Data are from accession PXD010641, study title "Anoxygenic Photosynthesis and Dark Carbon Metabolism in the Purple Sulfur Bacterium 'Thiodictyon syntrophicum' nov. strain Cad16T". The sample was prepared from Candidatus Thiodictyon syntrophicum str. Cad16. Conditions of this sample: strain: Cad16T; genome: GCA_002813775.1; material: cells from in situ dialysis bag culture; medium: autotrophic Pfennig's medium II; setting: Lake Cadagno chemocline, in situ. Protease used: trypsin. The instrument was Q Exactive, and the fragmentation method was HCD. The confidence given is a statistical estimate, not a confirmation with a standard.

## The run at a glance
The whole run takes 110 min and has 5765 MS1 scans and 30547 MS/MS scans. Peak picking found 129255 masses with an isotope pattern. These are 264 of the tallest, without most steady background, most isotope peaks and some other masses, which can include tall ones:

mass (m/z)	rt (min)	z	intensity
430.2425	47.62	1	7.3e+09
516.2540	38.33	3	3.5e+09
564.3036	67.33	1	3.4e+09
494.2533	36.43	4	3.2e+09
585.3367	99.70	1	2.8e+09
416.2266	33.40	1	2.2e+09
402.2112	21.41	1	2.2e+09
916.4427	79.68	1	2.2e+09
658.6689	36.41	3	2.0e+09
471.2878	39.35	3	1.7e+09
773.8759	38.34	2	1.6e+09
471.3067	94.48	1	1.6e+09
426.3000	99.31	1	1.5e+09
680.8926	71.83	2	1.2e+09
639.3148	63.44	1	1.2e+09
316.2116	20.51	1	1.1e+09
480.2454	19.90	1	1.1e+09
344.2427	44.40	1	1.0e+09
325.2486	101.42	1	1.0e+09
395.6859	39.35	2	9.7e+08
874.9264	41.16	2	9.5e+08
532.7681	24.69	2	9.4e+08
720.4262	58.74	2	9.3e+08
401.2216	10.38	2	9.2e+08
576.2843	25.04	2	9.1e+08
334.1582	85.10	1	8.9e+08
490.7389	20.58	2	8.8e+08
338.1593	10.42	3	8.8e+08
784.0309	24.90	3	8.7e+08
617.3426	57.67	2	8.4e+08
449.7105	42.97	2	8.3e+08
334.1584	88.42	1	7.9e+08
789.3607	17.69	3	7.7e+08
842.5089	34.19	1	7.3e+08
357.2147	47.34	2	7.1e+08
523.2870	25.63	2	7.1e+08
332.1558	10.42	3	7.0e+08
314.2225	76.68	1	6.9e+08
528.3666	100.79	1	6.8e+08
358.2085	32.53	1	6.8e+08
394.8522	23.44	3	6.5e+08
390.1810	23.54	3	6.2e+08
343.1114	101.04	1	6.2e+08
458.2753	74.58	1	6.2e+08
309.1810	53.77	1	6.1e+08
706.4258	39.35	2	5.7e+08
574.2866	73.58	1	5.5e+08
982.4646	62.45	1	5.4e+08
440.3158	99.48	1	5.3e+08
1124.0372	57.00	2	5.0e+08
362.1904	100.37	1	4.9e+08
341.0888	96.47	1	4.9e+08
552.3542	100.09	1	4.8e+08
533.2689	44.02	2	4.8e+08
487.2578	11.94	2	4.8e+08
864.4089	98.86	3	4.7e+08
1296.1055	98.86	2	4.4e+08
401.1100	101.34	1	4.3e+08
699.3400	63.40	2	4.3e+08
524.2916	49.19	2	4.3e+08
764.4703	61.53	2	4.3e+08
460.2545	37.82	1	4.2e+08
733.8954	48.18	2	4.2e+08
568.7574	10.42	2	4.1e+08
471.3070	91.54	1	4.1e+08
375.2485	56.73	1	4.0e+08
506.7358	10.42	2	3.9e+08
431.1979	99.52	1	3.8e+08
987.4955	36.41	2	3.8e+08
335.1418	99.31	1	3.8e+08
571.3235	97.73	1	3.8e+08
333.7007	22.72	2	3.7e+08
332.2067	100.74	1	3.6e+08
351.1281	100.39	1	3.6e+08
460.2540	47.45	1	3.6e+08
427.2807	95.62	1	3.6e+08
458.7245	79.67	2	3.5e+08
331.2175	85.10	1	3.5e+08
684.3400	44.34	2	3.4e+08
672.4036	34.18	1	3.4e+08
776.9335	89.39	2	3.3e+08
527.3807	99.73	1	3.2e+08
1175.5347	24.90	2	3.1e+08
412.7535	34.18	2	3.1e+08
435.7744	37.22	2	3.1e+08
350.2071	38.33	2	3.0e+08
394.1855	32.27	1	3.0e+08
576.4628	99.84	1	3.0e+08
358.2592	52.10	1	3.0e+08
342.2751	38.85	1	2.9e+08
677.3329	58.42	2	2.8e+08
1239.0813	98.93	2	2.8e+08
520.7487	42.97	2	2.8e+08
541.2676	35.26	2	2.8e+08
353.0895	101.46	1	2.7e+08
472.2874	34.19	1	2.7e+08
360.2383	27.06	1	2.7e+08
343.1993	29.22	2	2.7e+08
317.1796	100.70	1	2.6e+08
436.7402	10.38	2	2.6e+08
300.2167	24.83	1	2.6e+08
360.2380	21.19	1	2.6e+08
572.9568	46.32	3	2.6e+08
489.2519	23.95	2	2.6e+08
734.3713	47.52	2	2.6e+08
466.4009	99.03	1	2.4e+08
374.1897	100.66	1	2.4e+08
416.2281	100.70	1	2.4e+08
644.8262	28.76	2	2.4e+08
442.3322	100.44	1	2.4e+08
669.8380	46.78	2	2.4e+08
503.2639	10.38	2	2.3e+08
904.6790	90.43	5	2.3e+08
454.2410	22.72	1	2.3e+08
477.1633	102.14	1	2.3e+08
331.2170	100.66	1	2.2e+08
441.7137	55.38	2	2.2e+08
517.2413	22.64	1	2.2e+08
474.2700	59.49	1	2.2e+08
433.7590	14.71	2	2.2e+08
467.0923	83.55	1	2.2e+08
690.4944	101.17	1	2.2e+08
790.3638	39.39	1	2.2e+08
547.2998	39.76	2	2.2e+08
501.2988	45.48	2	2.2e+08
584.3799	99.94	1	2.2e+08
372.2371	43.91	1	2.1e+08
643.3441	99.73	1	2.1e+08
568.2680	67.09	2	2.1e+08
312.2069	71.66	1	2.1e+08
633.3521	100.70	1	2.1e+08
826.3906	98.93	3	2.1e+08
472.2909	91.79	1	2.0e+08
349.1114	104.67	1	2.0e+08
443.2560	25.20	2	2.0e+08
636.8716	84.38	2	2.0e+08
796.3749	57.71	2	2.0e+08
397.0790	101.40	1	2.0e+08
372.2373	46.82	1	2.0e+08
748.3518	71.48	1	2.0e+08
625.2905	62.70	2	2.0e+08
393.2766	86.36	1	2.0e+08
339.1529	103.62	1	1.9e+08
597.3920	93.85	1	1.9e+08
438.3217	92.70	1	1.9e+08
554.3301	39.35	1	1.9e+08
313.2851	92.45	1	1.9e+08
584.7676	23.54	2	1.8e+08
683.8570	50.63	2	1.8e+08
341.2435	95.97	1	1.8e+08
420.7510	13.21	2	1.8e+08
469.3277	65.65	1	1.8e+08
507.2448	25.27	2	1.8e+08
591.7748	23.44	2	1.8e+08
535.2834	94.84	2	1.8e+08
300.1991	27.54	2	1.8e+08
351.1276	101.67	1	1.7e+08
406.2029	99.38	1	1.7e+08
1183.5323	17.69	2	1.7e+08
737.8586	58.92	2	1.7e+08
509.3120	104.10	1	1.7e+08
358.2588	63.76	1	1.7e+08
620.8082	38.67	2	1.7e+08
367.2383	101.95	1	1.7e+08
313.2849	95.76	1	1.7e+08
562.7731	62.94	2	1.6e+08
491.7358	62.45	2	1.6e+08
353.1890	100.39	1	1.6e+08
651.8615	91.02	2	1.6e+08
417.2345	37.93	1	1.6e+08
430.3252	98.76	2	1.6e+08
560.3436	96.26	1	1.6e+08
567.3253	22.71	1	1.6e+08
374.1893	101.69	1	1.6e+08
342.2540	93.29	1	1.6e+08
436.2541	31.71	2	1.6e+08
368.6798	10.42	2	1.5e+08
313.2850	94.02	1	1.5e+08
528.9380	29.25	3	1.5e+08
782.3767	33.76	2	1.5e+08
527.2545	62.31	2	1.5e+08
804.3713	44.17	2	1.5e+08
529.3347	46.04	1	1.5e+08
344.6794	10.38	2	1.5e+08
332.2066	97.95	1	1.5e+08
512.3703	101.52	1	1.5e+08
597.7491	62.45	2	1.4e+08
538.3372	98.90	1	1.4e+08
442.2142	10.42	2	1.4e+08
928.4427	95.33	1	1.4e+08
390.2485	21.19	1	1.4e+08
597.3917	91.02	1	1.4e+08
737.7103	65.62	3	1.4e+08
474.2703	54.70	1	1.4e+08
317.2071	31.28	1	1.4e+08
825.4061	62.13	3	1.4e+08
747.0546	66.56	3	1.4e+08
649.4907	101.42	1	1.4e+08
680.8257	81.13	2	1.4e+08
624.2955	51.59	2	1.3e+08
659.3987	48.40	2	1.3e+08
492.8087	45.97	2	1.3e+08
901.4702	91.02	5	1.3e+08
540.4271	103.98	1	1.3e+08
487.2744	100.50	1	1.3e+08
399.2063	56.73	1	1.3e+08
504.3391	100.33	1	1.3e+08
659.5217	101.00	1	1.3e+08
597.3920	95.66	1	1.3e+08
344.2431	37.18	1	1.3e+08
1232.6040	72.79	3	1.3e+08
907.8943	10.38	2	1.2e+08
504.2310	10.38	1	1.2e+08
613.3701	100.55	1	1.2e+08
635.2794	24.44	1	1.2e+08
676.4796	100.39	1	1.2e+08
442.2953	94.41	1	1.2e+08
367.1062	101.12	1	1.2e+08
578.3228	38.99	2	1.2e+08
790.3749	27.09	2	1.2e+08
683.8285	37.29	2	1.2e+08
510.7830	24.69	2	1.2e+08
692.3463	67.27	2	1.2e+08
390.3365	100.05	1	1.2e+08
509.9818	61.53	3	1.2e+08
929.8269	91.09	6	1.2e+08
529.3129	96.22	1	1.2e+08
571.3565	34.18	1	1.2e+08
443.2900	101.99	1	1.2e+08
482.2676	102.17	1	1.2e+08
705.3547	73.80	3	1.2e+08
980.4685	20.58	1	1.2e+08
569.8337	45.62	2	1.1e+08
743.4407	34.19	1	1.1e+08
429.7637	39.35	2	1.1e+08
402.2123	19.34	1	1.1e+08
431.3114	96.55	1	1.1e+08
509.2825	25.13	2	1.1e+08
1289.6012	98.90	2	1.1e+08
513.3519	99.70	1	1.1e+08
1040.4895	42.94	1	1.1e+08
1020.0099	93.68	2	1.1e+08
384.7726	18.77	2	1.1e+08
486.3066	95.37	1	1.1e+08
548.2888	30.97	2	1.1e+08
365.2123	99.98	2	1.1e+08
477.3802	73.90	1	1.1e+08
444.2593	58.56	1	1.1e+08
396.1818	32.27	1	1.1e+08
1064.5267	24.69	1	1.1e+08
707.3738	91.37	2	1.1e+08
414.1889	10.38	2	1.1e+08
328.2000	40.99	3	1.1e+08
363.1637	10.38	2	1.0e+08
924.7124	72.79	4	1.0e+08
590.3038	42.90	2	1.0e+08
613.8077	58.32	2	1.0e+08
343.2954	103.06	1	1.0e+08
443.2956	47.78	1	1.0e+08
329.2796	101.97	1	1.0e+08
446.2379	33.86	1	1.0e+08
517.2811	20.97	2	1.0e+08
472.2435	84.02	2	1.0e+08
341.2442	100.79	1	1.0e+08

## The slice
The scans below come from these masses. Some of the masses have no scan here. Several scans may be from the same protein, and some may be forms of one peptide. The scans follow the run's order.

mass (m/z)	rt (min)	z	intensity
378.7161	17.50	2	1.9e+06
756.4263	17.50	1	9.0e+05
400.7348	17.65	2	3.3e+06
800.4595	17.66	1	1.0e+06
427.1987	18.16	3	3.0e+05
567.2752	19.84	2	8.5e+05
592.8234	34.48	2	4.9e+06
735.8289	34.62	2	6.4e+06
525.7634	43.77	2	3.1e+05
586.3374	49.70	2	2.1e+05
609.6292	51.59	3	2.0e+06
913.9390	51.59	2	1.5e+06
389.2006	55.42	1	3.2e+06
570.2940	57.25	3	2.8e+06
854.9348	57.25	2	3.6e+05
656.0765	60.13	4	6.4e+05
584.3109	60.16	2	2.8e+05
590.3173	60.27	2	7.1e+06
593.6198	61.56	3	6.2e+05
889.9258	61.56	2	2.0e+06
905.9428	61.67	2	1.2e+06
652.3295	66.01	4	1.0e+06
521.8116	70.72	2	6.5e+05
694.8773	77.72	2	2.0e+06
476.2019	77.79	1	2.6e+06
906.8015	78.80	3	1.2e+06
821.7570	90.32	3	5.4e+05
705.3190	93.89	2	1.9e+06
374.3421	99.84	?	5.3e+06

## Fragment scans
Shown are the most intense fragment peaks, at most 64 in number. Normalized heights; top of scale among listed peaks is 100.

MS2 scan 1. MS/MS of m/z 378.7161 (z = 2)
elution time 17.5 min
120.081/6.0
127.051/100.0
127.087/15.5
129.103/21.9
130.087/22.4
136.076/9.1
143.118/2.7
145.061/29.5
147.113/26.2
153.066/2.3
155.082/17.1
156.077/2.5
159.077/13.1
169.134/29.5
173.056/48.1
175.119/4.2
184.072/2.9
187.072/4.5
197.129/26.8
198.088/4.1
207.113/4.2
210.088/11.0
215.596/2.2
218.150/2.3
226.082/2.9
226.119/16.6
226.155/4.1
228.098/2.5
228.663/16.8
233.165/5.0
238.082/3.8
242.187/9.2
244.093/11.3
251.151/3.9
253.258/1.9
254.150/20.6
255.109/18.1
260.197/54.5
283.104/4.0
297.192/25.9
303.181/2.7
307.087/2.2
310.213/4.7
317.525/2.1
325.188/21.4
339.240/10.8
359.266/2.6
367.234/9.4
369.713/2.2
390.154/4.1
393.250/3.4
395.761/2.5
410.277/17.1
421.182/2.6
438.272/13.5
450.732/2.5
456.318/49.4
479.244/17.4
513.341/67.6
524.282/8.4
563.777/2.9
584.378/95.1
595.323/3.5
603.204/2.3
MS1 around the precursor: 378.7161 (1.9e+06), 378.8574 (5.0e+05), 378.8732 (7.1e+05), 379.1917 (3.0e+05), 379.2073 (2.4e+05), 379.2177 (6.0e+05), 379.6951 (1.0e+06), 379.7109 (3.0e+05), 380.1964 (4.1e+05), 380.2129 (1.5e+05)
Fragment ions:
127.087 → GP-CO internal
129.103 → y1-H2O
130.087 → y1-NH3
145.061 → a2
147.113 → y1
155.082 → GP internal
159.077 → DA-CO internal
169.134 → PV-CO internal
173.056 → b2
187.072 → DA internal
197.129 → PV internal
226.082 → b3-H2O
226.119 → AGP internal
228.663 → y4++
242.187 → y2-H2O
244.093 → b3
254.150 → GPV internal
260.197 → y2
283.104 → b4-H2O
310.213 → PVL internal
325.188 → AGPV internal
359.266 → y3
367.234 → GPVL internal
369.713 → p-H2O++
456.318 → y4
513.341 → y5
584.378 → y6
What it could be:
1. GDAGPVLK (99%)
From: NAD(P) transhydrogenase subunit alpha part 1 (THSYN_28145, A0A2K8UFU4, Candidatus Thiodictyon)

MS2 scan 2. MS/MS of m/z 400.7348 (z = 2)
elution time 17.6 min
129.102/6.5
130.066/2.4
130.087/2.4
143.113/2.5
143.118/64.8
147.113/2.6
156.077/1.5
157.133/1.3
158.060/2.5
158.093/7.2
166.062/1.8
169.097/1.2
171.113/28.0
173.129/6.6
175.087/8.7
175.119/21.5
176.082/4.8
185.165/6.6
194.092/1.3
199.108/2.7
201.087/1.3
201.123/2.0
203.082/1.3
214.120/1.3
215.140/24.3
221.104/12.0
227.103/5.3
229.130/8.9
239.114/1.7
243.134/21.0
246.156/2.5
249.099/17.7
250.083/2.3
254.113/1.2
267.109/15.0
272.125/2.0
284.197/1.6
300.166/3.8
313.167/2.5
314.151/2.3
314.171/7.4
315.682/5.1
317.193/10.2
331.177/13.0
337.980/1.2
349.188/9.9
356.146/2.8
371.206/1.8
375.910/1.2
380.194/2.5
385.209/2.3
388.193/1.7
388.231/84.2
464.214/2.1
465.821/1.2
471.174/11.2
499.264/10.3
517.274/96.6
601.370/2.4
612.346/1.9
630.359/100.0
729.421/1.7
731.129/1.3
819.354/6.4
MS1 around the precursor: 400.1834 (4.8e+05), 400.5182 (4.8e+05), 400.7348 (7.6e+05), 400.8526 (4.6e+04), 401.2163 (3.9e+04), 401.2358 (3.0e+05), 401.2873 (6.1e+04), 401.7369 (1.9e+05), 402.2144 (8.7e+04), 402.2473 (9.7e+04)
Fragment ions:
143.118 → a2
158.093 → y1-NH3
171.113 → b2
175.119 → y1
201.087 → EA internal
214.120 → AAA internal
215.140 → IE-CO internal
229.130 → y2-NH3
243.134 → IE internal
246.156 → y2
254.113 → EAA-H2O internal
272.125 → EAA internal
284.197 → b3
300.166 → y3-NH3
314.171 → IEA internal
315.682 → y6++
317.193 → y3
371.206 → y4-NH3
385.209 → IEAA internal
388.231 → y4
499.264 → y5-H2O
517.274 → y5
612.346 → y6-H2O
630.359 → y6
729.421 → y7
What it could be:
1. AVIEAAAR (99%)
From: NAD(P) transhydrogenase subunit alpha part 1 (THSYN_28145, A0A2K8UFU4, Candidatus Thiodictyon)

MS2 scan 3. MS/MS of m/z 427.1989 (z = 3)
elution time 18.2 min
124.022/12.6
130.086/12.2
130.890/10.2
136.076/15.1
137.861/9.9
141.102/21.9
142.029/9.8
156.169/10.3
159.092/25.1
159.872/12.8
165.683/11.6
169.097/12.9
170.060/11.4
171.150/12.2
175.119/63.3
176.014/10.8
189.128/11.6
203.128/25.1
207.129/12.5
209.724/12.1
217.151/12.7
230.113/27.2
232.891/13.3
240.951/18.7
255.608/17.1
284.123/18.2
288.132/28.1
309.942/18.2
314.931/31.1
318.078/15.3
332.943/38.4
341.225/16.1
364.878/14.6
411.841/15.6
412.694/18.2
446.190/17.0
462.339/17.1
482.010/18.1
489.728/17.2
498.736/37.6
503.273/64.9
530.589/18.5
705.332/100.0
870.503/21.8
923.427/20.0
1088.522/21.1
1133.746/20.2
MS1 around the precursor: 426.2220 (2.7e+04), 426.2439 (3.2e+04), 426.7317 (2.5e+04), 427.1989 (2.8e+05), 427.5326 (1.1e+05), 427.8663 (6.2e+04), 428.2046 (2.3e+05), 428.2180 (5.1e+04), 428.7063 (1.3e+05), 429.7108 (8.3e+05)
Fragment ions:
141.102 → a2
159.092 → Imm-W
169.097 → b2
175.119 → y1
284.123 → b3
288.132 → b6++
412.694 → y7-H2O++
489.728 → y9-H2O++
498.736 → y9++
503.273 → y4
705.332 → y6
What it could be:
1. PADPGHSDAAWR (80%)
2. something unlisted (20%)
From: Peptidoglycan-associated protein (pal, A0A2K8UBH0, Candidatus Thiodictyon), if the peptide is right

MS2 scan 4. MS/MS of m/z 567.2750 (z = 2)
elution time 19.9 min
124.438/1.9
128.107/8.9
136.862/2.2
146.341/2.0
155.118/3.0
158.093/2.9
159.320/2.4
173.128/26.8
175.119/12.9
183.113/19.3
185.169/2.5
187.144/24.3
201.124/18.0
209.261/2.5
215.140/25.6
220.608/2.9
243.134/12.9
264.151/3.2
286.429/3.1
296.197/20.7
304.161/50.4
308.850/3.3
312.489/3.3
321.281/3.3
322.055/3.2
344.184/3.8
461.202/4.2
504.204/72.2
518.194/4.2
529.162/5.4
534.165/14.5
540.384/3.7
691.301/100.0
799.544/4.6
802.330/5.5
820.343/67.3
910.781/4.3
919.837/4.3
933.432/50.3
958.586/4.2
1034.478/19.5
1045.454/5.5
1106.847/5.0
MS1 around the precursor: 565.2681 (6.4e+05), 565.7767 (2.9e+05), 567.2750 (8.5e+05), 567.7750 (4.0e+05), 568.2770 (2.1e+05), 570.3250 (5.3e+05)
Fragment ions:
158.093 → y1-NH3
173.128 → a2
175.119 → y1
183.113 → b2-H2O
187.144 → TL-CO internal
201.124 → b2
215.140 → TL internal
243.134 → LE internal
296.197 → b3-H2O
304.161 → y2
344.184 → TLE internal
691.301 → y6
802.330 → y7-H2O
820.343 → y7
933.432 → y8
1034.478 → y9
What it could be:
1. VTLEGNTDER (99%)
From: Peptidoglycan-associated protein (pal, A0A2K8UBH0, Candidatus Thiodictyon)

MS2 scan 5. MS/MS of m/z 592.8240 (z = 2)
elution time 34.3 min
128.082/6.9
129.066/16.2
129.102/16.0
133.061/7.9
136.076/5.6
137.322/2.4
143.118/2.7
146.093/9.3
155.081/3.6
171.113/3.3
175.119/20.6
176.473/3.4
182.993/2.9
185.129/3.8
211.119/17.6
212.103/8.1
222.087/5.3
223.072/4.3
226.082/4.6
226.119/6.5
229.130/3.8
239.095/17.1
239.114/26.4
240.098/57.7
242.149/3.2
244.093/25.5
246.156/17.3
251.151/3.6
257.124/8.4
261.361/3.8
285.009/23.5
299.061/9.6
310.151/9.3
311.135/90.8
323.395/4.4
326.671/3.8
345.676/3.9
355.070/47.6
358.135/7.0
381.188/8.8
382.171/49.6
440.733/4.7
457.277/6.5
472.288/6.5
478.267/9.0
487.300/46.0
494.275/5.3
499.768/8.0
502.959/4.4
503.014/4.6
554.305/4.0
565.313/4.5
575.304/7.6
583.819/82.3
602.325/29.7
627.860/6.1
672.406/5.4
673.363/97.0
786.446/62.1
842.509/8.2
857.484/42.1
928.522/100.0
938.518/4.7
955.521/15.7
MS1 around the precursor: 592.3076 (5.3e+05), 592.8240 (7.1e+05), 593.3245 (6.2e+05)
Fragment ions:
175.119 → y1
185.129 → AL internal
229.130 → a2
239.114 → b2-H2O
240.098 → b2-NH3
242.149 → QL internal
244.093 → DQ internal
246.156 → y2
257.124 → b2
310.151 → b3-H2O
311.135 → b3-NH3
381.188 → b4-H2O
382.171 → b4-NH3
487.300 → y4
494.275 → b5-H2O
565.313 → b6-H2O
583.819 → p-H2O++
602.325 → y5
673.363 → y6
786.446 → y7
857.484 → y8
928.522 → y9
What it could be:
1. QQAALADQLAR (99%)
From: NAD(P) transhydrogenase subunit alpha part 1 (THSYN_28145, A0A2K8UFU4, Candidatus Thiodictyon)

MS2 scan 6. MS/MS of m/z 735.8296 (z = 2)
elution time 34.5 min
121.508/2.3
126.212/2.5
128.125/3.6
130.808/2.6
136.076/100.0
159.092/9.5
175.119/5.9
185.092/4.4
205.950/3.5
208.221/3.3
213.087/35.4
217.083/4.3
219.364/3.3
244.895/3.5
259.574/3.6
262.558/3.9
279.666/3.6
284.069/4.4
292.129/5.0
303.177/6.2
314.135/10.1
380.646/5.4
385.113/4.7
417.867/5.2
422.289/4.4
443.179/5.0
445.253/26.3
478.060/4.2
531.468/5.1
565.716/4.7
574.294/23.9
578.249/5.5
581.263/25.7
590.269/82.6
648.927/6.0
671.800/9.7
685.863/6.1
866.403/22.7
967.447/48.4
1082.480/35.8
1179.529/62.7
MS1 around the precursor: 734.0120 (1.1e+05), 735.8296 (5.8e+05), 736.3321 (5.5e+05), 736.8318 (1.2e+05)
Fragment ions:
136.076 → Imm-Y
175.119 → y1
185.092 → PD-CO internal
213.087 → PD internal
217.083 → DT internal
292.129 → b3
303.177 → y3
314.135 → PDT internal
443.179 → PDTE internal
445.253 → y5
574.294 → y6
581.263 → y11-H2O++
590.269 → y11++
671.800 → y12++
866.403 → y8
967.447 → y9
1082.480 → y10
1179.529 → y11
What it could be:
1. AGYPDTEYEAAGAR (99%)
From: NAD(P) transhydrogenase subunit alpha part 1 (THSYN_28145, A0A2K8UFU4, Candidatus Thiodictyon)

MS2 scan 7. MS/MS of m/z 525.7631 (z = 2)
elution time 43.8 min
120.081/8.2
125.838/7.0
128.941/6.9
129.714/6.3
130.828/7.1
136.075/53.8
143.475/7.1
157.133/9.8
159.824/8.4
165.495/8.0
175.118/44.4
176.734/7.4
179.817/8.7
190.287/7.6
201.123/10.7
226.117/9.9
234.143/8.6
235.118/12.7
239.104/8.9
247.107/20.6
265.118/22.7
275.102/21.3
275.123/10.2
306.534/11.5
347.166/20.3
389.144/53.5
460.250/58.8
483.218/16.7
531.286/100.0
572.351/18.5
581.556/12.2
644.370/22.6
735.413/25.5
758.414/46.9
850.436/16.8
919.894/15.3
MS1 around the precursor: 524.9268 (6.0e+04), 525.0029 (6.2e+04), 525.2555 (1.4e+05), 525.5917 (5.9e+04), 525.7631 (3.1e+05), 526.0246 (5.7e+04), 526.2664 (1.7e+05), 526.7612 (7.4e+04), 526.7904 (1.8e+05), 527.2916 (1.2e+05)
Fragment ions:
136.075 → Imm-Y
175.118 → y1
265.118 → a2
275.102 → b2-H2O
347.166 → y3
389.144 → b3-H2O
460.250 → y4
531.286 → y5
644.370 → y6
758.414 → y7
What it could be:
1. EYNLALGDR (99%)
From: Peptidoglycan-associated protein (pal, A0A2K8UBH0, Candidatus Thiodictyon)

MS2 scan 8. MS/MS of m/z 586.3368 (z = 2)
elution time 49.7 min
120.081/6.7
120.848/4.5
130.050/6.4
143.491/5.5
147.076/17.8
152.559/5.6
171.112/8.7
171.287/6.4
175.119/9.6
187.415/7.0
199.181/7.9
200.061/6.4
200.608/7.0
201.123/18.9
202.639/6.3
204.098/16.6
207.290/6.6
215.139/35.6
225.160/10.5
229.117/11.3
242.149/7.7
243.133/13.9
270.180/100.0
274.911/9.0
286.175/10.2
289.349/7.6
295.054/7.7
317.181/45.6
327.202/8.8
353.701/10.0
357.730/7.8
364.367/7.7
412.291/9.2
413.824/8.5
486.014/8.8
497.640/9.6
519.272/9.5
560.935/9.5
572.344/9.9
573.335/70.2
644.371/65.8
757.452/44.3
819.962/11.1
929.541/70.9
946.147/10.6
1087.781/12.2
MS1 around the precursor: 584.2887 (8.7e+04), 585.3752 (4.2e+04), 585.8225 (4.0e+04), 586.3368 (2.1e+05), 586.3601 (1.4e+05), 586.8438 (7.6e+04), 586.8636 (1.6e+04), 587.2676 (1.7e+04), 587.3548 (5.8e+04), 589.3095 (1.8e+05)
Fragment ions:
175.119 → y1
215.139 → a2
243.133 → b2
286.175 → TAL internal
573.335 → y5
644.371 → y6
757.452 → y7
929.541 → y9
What it could be:
1. IETALAPSLTR (85%)
2. something unlisted (15%)
From: Dehydrogenase (THSYN_24830, A0A2K8UE44, Candidatus Thiodictyon)

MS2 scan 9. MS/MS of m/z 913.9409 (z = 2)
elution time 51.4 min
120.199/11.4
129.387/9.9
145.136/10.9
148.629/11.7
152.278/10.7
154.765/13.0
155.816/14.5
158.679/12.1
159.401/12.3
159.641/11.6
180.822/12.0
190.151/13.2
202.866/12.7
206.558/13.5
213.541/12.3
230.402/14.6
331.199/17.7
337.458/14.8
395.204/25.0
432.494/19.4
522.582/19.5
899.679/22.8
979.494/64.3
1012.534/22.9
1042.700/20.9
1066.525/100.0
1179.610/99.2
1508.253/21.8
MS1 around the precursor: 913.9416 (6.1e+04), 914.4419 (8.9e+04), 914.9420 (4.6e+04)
Fragment ions:
395.204 → y3
979.494 → y9
1066.525 → y10
1179.610 → y11
What it could be:
1. AQSM[Oxidation]DVLSSQANIAGYR (90%)
From: NAD(P) transhydrogenase subunit alpha part 1 (THSYN_28145, A0A2K8UFU4, Candidatus Thiodictyon)

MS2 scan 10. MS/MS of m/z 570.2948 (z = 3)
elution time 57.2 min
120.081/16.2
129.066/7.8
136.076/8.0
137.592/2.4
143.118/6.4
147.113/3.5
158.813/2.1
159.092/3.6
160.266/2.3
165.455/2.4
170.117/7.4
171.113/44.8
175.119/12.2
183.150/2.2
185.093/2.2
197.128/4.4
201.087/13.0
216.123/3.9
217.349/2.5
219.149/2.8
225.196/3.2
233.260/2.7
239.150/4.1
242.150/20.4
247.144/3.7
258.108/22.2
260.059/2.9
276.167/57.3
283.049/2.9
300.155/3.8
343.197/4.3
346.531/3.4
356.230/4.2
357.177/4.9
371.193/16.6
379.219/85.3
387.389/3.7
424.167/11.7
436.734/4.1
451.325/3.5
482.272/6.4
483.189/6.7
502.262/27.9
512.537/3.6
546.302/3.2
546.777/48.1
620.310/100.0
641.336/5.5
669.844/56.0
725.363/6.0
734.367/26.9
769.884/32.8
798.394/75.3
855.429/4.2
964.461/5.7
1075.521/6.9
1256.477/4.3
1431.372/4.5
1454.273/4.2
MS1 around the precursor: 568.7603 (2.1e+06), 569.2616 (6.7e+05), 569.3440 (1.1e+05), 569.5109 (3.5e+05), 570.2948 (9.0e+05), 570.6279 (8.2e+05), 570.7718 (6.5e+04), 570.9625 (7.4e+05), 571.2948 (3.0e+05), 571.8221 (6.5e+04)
Fragment ions:
120.081 → Imm-F
129.066 → GA internal
136.076 → Imm-Y
143.118 → a2
171.113 → b2
175.119 → y1
201.087 → AE internal
219.149 → VF-CO internal
242.150 → b3
247.144 → VF internal
258.108 → GAE internal
276.167 → y2
300.155 → AEV internal
343.197 → a4
357.177 → GAEV internal
371.193 → b4
379.219 → y6++
436.734 → y7++
482.272 → VRPE internal
483.189 → FGYD internal
502.262 → y4
546.777 → y9++
620.310 → y10++
641.336 → y5-NH3
669.844 → y11++
725.363 → y12-H2O++
734.367 → y12++
769.884 → y13++
798.394 → y14++
855.429 → y7-NH3
1075.521 → y9-NH3
What it could be:
1. LGAEVFGYDVRPETR (99%)
From: NAD(P) transhydrogenase subunit alpha part 1 (THSYN_28145, A0A2K8UFU4, Candidatus Thiodictyon)

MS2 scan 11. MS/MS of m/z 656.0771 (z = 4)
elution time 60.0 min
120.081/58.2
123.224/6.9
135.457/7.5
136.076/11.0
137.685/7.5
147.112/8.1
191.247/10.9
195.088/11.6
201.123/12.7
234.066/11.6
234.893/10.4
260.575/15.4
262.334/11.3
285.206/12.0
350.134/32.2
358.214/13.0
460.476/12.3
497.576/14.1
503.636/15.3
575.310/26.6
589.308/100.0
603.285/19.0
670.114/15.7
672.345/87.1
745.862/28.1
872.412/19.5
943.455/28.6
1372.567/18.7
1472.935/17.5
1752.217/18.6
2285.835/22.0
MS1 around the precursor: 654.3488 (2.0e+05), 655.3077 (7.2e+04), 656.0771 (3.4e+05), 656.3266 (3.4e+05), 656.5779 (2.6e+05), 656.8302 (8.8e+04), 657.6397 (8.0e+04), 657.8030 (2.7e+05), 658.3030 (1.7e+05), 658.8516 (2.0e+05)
Fragment ions:
120.081 → Imm-F
136.076 → Imm-Y
147.112 → y1
195.088 → b2
201.123 → y2-NH3
589.308 → b11++
672.345 → b13-H2O++
745.862 → b14-H2O++
872.412 → y8
943.455 → y9
What it could be:
1. HGVVIVGHTNYPSM[Oxidation]VAADASAFYAK (60%)
2. something unlisted (40%)
From: NAD(P) transhydrogenase subunit alpha part 1 (THSYN_28145, A0A2K8UFU4, Candidatus Thiodictyon), if the peptide is right

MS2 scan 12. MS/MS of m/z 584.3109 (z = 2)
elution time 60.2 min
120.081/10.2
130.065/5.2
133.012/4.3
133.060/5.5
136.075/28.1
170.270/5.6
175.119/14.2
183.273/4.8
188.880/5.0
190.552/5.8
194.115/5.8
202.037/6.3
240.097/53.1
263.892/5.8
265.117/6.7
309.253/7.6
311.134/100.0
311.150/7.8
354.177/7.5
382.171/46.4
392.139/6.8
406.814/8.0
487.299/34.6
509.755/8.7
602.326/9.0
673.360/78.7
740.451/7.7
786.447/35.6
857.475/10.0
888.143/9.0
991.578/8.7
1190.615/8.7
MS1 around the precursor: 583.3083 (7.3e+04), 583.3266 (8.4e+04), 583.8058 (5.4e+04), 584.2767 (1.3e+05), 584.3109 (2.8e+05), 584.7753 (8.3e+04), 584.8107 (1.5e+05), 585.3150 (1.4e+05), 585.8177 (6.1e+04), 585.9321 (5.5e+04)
Compared with scan 5, the neutral mass is about 17.03 Da lighter. The peaks in common include that scan's y1, y4, y5, y6, y7 and y8. Moved by the same mass: that scan's b2 to 240.097.
Fragment ions:
175.119 → y1
240.097 → b2
311.134 → b3
354.177 → a4
382.171 → b4
487.299 → y4
602.326 → y5
673.360 → y6
786.447 → y7
857.475 → y8
What it could be:
1. [Gln->pyro-Glu]-QQAALADQLAR (99%)
From: NAD(P) transhydrogenase subunit alpha part 1 (THSYN_28145, A0A2K8UFU4, Candidatus Thiodictyon)

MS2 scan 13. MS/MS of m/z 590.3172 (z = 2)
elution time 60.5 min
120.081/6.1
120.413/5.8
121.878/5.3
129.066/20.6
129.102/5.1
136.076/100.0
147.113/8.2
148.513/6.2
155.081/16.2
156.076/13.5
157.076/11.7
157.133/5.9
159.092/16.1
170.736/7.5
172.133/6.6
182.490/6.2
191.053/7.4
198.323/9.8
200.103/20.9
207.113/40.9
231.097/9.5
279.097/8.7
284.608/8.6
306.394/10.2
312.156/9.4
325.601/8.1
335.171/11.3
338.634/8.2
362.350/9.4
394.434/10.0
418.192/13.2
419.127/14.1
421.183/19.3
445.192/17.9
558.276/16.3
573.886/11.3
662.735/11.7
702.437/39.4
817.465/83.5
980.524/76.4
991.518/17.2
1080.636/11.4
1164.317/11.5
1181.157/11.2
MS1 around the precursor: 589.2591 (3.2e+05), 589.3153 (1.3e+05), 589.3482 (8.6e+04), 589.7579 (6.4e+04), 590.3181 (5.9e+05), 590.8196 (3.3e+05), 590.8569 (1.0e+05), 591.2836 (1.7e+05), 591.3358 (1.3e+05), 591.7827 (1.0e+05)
Fragment ions:
129.066 → b2
129.102 → y1-H2O
136.076 → Imm-Y
147.113 → y1
200.103 → b3
279.097 → YD internal
445.192 → DTDL internal
702.437 → y6
817.465 → y7
980.524 → y8
What it could be:
1. AGAYDTDLLLK (99%)
From: NAD(P) transhydrogenase subunit alpha part 1 (THSYN_28145, A0A2K8UFU4, Candidatus Thiodictyon)

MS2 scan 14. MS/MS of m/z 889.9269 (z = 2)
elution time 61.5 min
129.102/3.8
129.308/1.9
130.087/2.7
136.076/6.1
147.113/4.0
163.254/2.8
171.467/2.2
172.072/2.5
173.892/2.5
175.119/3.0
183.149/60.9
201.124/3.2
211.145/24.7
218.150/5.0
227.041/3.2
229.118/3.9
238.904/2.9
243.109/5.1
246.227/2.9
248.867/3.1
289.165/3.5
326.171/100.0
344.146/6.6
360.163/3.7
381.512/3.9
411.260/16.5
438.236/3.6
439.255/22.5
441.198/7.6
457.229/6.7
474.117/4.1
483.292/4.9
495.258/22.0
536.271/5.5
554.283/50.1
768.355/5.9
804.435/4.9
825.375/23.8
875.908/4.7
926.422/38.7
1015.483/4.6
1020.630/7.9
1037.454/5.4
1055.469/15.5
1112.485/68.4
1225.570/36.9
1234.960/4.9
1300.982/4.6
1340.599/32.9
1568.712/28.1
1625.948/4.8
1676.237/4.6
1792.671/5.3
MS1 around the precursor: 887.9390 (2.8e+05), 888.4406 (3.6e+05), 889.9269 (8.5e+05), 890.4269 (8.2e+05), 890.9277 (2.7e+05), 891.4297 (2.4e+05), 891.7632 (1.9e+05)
Fragment ions:
129.102 → y1-H2O
130.087 → y1-NH3
136.076 → Imm-Y
147.113 → y1
183.149 → a2
201.124 → y2-NH3
211.145 → b2
218.150 → y2
229.118 → ID internal
326.171 → b3
344.146 → DLD internal
411.260 → a4
438.236 → y4
439.255 → b4
457.229 → IDLD internal
495.258 → y5
536.271 → b5-H2O
554.283 → b5
768.355 → y8
825.375 → y9
926.422 → y10
1037.454 → y11-H2O
1055.469 → y11
1112.485 → y12
1225.570 → y13
1340.599 → y14
1568.712 → y16
What it could be:
1. PIDLDLGETGSGEGGYAK (99%)
From: NAD(P) transhydrogenase subunit alpha part 1 (THSYN_28145, A0A2K8UFU4, Candidatus Thiodictyon)

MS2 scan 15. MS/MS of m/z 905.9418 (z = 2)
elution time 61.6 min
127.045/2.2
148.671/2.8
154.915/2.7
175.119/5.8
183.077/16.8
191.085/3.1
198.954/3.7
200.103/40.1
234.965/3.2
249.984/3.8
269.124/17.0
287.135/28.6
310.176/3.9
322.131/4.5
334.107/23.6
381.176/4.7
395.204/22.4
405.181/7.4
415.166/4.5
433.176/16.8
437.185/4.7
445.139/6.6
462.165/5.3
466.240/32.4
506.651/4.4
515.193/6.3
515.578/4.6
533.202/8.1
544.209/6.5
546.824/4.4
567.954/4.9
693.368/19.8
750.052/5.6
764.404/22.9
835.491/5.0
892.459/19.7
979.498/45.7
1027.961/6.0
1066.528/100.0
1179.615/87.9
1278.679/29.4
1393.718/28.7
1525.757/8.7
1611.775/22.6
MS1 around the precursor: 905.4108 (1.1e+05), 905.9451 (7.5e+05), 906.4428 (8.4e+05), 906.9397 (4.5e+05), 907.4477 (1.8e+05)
Compared with scan 9, this peptide measures about 16.00 Da lighter. Shared peaks include scan 9's y3, y9, y10 and y11.
Fragment ions:
175.119 → y1
183.077 → b2-NH3
200.103 → b2
269.124 → b3-H2O
287.135 → b3
334.107 → SMD internal
395.204 → y3
433.176 → SMDV internal
462.165 → QSMD internal
466.240 → y4
515.193 → b5-H2O
533.202 → b5
693.368 → y6
764.404 → y7
892.459 → y8
979.498 → y9
1066.528 → y10
1179.615 → y11
1278.679 → y12
1393.718 → y13
1611.775 → y15
What it could be:
1. AQSMDVLSSQANIAGYR (99%)
From: NAD(P) transhydrogenase subunit alpha part 1 (THSYN_28145, A0A2K8UFU4, Candidatus Thiodictyon)

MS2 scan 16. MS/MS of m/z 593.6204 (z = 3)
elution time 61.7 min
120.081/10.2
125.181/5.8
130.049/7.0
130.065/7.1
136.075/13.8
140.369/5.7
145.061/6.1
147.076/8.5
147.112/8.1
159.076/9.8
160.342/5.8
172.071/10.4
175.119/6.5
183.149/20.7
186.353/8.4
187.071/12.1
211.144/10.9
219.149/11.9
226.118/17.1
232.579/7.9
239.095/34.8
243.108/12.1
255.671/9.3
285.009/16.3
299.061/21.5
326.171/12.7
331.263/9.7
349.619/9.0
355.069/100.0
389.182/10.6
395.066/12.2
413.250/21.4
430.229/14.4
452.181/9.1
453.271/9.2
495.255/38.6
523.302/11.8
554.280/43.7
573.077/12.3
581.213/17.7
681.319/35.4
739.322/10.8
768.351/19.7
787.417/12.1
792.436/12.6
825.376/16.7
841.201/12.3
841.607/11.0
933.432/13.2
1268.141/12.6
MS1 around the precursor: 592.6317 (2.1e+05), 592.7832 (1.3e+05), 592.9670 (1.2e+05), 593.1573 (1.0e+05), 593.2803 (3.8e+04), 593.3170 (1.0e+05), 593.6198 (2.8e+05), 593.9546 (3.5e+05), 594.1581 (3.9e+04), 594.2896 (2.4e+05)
Same neutral mass as scan 14, in a different charge state and at about the same time. The peaks in common include scan 14's b2, b3, b5, y1, y5, y8 and y9.
Fragment ions:
136.075 → Imm-Y
147.112 → y1
183.149 → a2
211.144 → b2
326.171 → b3
495.255 → y5
554.280 → b5
681.319 → y7
768.351 → y8
825.376 → y9
What it could be:
1. PIDLDLGETGSGEGGYAK (90%)
From: NAD(P) transhydrogenase subunit alpha part 1 (THSYN_28145, A0A2K8UFU4, Candidatus Thiodictyon)

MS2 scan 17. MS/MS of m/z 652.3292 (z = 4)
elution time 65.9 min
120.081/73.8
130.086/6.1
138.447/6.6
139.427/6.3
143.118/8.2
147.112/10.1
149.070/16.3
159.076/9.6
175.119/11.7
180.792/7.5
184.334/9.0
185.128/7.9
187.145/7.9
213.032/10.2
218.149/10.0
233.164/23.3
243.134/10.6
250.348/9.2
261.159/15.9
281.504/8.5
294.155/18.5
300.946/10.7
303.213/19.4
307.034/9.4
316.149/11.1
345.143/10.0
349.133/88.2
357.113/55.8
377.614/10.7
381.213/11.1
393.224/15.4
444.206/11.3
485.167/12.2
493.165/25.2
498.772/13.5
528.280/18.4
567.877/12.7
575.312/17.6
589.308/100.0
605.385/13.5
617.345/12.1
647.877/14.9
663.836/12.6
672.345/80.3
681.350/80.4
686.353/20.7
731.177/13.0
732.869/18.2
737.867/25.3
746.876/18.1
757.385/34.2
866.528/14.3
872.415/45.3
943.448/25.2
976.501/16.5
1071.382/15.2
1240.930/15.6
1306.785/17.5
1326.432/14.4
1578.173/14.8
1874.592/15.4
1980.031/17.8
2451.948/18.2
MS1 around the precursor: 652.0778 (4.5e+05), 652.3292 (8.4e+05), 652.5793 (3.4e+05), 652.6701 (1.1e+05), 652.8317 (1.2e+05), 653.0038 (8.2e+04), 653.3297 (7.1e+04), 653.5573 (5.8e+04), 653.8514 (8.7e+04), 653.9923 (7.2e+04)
Fragment ions:
120.081 → Imm-F
130.086 → y1-NH3
147.112 → y1
159.076 → AS internal
218.149 → y2
294.155 → b3
381.213 → y3
393.224 → b4
498.772 → b10-H2O++
528.280 → y4
589.308 → b11++
672.345 → b13-H2O++
681.350 → b13++
686.353 → y6
737.867 → b14-H2O++
746.876 → b14++
757.385 → y7
872.415 → y8
943.448 → y9
What it could be:
1. HGVVIVGHTNYPSMVAADASAFYAK with an M+1 precursor (99%)
From: NAD(P) transhydrogenase subunit alpha part 1 (THSYN_28145, A0A2K8UFU4, Candidatus Thiodictyon)

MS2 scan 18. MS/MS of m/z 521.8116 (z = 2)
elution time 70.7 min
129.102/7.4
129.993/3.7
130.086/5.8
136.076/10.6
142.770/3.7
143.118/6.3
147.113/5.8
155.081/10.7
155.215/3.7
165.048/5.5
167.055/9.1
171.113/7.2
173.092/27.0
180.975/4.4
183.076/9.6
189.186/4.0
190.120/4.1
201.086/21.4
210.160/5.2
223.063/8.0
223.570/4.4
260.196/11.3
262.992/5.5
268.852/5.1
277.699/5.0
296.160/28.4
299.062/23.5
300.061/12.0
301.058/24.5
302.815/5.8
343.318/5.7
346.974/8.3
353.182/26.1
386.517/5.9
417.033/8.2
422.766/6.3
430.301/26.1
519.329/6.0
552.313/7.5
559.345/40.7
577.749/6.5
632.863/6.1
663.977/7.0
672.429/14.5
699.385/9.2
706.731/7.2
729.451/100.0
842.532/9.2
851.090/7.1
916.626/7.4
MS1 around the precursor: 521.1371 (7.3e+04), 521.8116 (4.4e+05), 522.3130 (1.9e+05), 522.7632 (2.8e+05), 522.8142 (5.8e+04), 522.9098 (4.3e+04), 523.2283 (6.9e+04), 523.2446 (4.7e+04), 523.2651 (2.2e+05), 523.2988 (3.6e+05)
Fragment ions:
129.102 → y1-H2O
130.086 → y1-NH3
143.118 → LG-CO internal
147.113 → y1
171.113 → LG internal
173.092 → a2
183.076 → b2-H2O
201.086 → b2
260.196 → y2
296.160 → b3-H2O
353.182 → b4-H2O
430.301 → y4
559.345 → y5
672.429 → y6
729.451 → y7
842.532 → y8
What it could be:
1. EALGLEGILK (99%)
From: hydrogenase (acceptor) (THSYN_18850, A0A2K8UB35, Candidatus Thiodictyon)

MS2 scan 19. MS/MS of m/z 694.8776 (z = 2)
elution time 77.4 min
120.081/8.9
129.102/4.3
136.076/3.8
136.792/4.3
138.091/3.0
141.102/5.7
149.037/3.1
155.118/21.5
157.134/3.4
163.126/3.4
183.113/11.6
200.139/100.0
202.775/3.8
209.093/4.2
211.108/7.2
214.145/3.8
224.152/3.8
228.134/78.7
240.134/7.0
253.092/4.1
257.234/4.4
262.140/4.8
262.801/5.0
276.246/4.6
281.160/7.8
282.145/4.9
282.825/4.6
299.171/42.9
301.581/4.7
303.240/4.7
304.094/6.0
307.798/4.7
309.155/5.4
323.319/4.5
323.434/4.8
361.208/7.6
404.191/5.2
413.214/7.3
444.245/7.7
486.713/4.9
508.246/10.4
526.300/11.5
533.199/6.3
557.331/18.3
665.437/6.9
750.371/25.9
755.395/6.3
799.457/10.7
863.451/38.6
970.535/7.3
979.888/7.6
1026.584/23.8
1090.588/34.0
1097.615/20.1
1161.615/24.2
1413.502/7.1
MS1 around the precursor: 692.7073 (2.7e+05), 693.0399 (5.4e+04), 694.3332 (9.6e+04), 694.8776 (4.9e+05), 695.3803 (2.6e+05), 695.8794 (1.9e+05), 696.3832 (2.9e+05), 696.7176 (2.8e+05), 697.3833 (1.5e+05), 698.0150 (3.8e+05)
Fragment ions:
129.102 → y1-H2O
200.139 → a2
211.108 → b2-NH3
228.134 → b2
262.140 → y2
281.160 → b3-H2O
282.145 → b3-NH3
299.171 → b3
361.208 → y3
413.214 → b4
444.245 → y4-CH4SO
508.246 → y4
526.300 → b5
557.331 → y5-CH4SO
750.371 → y6
799.457 → y7-CH4SO
863.451 → y7
1026.584 → y9-CH4SO
1090.588 → y9
1097.615 → y10-CH4SO
1161.615 → y10
What it could be:
1. NLANLIEIM[Oxidation]VDK (99%)
From: NAD(P) transhydrogenase subunit alpha part 1 (THSYN_28145, A0A2K8UFU4, Candidatus Thiodictyon)

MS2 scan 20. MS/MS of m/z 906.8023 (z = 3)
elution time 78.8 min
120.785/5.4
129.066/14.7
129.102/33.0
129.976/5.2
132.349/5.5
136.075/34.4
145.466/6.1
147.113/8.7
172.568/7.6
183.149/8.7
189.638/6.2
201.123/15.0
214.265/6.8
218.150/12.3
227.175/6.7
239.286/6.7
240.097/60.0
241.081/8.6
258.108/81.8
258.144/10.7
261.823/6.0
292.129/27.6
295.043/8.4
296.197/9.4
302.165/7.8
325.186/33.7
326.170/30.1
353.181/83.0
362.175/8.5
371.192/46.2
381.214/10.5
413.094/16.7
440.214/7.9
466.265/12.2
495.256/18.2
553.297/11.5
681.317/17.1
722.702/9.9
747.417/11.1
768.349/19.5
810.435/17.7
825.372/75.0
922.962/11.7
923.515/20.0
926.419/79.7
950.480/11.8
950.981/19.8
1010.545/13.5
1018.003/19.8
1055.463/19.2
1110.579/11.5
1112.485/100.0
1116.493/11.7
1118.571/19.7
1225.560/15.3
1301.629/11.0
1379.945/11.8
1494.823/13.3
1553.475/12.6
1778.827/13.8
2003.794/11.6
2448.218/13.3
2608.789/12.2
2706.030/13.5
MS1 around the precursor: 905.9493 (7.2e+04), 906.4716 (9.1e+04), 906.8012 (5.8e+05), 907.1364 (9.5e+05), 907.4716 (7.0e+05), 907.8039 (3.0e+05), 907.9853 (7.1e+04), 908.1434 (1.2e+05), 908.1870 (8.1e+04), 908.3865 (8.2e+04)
Relative to scan 16, this peptide measures about 939.55 Da heavier. Shared peaks include that scan's y1, y5, y7, y8 and y9.
Fragment ions:
129.066 → GA internal
129.102 → y1-H2O
136.075 → Imm-Y
147.113 → y1
201.123 → y2-NH3
218.150 → y2
227.175 → IL internal
240.097 → b2-H2O
241.081 → b2-NH3
258.108 → b2
258.144 → SLG internal
292.129 → GYA internal
326.170 → PID internal
353.181 → b3-H2O
371.192 → b3
381.214 → y3
466.265 → b4-H2O
495.256 → y5
553.297 → b5-H2O
681.317 → y7
747.417 → b14++
768.349 → y8
825.372 → y9
923.515 → b9-NH3
926.419 → y10
1018.003 → y21++
1055.463 → y11
1112.485 → y12
1225.560 → y13
1778.827 → y18
What it could be:
1. EQILSLGAKPIDLDLGETGSGEGGYAK (99%)
From: NAD(P) transhydrogenase subunit alpha part 1 (THSYN_28145, A0A2K8UFU4, Candidatus Thiodictyon)

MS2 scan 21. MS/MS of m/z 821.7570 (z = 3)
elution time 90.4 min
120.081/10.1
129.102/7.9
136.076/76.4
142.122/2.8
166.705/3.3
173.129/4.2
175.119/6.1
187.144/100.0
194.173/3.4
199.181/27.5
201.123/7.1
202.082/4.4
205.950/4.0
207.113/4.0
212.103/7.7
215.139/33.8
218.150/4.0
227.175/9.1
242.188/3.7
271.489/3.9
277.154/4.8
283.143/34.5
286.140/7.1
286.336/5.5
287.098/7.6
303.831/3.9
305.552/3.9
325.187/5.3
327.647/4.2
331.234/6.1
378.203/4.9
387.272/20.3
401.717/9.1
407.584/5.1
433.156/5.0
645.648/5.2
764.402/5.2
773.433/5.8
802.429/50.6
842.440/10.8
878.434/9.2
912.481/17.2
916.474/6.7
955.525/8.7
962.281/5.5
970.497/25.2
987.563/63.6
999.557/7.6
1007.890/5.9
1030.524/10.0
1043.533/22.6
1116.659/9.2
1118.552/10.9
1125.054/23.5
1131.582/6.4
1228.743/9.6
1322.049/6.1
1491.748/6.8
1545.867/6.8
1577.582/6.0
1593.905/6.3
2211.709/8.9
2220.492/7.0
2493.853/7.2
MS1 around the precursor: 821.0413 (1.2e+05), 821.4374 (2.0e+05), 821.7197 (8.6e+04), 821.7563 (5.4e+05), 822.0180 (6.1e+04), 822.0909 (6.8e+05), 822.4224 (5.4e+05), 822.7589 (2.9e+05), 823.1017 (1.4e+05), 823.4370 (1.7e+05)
Fragment ions:
120.081 → Imm-F
136.076 → Imm-Y
175.119 → y1
187.144 → a2
215.139 → b2
242.188 → IK internal
277.154 → IY internal
378.203 → b3
387.272 → y3
433.156 → DSTE internal
773.433 → y13++
912.481 → y15++
987.563 → y8
1043.533 → y17++
1125.054 → y18++
1228.743 → y10
1545.867 → y13
What it could be:
1. TIYFDYDSTEIKPQFLDVIR (90%)
From: Peptidoglycan-associated protein (pal, A0A2K8UBH0, Candidatus Thiodictyon)

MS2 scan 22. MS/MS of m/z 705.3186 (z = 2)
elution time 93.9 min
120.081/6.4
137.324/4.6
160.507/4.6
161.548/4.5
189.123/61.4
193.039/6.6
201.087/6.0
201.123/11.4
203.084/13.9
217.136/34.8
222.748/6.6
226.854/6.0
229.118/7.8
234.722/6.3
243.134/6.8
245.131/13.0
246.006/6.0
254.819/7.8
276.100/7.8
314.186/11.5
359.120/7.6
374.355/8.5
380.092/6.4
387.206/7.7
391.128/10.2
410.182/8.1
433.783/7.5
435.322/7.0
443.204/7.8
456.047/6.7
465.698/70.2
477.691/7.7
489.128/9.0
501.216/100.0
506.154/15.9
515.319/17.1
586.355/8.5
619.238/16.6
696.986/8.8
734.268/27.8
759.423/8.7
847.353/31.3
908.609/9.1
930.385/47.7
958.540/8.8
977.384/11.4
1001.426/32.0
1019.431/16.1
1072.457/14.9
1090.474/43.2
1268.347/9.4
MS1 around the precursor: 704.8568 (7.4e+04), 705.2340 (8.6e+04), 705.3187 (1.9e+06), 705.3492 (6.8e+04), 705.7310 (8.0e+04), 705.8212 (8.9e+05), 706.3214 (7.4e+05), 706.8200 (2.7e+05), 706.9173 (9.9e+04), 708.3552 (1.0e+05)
Fragment ions:
189.123 → y2
201.123 → a2
229.118 → b2
359.120 → QDD internal
387.206 → AAML internal
391.128 → M[Oxidation]QD internal
506.154 → M[Oxidation]QDD internal
619.238 → b5
734.268 → b6
847.353 → b7
930.385 → b8-H2O
1001.426 → b9-H2O
1019.431 → b9
1072.457 → b10-H2O
1090.474 → b10
What it could be:
1. DLM[Oxidation]QDDITAAMLG (99%)
From: NAD(P) transhydrogenase subunit alpha part 1 (THSYN_28145, A0A2K8UFU4, Candidatus Thiodictyon)

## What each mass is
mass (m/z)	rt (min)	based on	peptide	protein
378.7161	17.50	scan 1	GDAGPVLK	NAD(P) transhydrogenase subunit alpha part 1 (A0A2K8UFU4)
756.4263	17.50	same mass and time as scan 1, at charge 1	GDAGPVLK	NAD(P) transhydrogenase subunit alpha part 1 (A0A2K8UFU4)
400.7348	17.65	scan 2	AVIEAAAR	NAD(P) transhydrogenase subunit alpha part 1 (A0A2K8UFU4)
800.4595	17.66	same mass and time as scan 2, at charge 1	AVIEAAAR	NAD(P) transhydrogenase subunit alpha part 1 (A0A2K8UFU4)
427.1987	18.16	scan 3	PADPGHSDAAWR (uncertain)	pal, if the peptide is right
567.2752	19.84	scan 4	VTLEGNTDER	pal
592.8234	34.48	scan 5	QQAALADQLAR	NAD(P) transhydrogenase subunit alpha part 1 (A0A2K8UFU4)
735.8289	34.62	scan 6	AGYPDTEYEAAGAR	NAD(P) transhydrogenase subunit alpha part 1 (A0A2K8UFU4)
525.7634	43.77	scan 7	EYNLALGDR	pal
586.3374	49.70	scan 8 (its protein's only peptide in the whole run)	IETALAPSLTR	Dehydrogenase (A0A2K8UE44) (rests on one peptide)
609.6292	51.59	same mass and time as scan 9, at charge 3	AQSM[Oxidation]DVLSSQANIAGYR	NAD(P) transhydrogenase subunit alpha part 1 (A0A2K8UFU4)
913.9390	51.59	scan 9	AQSM[Oxidation]DVLSSQANIAGYR	NAD(P) transhydrogenase subunit alpha part 1 (A0A2K8UFU4)
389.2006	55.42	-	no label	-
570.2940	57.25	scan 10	LGAEVFGYDVRPETR	NAD(P) transhydrogenase subunit alpha part 1 (A0A2K8UFU4)
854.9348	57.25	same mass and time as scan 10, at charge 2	LGAEVFGYDVRPETR	NAD(P) transhydrogenase subunit alpha part 1 (A0A2K8UFU4)
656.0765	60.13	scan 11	HGVVIVGHTNYPSM[Oxidation]VAADASAFYAK (uncertain)	NAD(P) transhydrogenase subunit alpha part 1 (A0A2K8UFU4), if the peptide is right
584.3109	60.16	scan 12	[Gln->pyro-Glu]-QQAALADQLAR	NAD(P) transhydrogenase subunit alpha part 1 (A0A2K8UFU4)
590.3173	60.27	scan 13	AGAYDTDLLLK	NAD(P) transhydrogenase subunit alpha part 1 (A0A2K8UFU4)
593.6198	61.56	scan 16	PIDLDLGETGSGEGGYAK	NAD(P) transhydrogenase subunit alpha part 1 (A0A2K8UFU4)
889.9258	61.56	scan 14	PIDLDLGETGSGEGGYAK	NAD(P) transhydrogenase subunit alpha part 1 (A0A2K8UFU4)
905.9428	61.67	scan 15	AQSMDVLSSQANIAGYR	NAD(P) transhydrogenase subunit alpha part 1 (A0A2K8UFU4)
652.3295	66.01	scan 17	HGVVIVGHTNYPSMVAADASAFYAK with an M+1 precursor	NAD(P) transhydrogenase subunit alpha part 1 (A0A2K8UFU4)
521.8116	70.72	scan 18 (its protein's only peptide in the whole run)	EALGLEGILK	hydrogenase (acceptor) (A0A2K8UB35) (rests on one peptide)
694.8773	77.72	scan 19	NLANLIEIM[Oxidation]VDK	NAD(P) transhydrogenase subunit alpha part 1 (A0A2K8UFU4)
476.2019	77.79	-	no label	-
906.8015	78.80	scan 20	EQILSLGAKPIDLDLGETGSGEGGYAK	NAD(P) transhydrogenase subunit alpha part 1 (A0A2K8UFU4)
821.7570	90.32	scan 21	TIYFDYDSTEIKPQFLDVIR	pal
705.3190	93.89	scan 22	DLM[Oxidation]QDDITAAMLG	NAD(P) transhydrogenase subunit alpha part 1 (A0A2K8UFU4)
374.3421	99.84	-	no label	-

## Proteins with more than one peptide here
- Scans 1, 2, 5, 6, 9, 10, 12, 13, 14, 15, 16, 17, 19, 20 and 22: 12 peptides of NAD(P) transhydrogenase subunit alpha part 1 (THSYN_28145, A0A2K8UFU4, Candidatus Thiodictyon). These scans cover residues 43-56, 61-71, 124-148, 187-228, 238-248 and 304-361 of its 361 residues. Scan 11 may belong here too.
- Scans 4, 7 and 21: 3 peptides of Peptidoglycan-associated protein (pal, A0A2K8UBH0, Candidatus Thiodictyon). These scans cover residues 94-113, 127-136 and 140-148 of its 197 residues. Scan 3 may belong here too.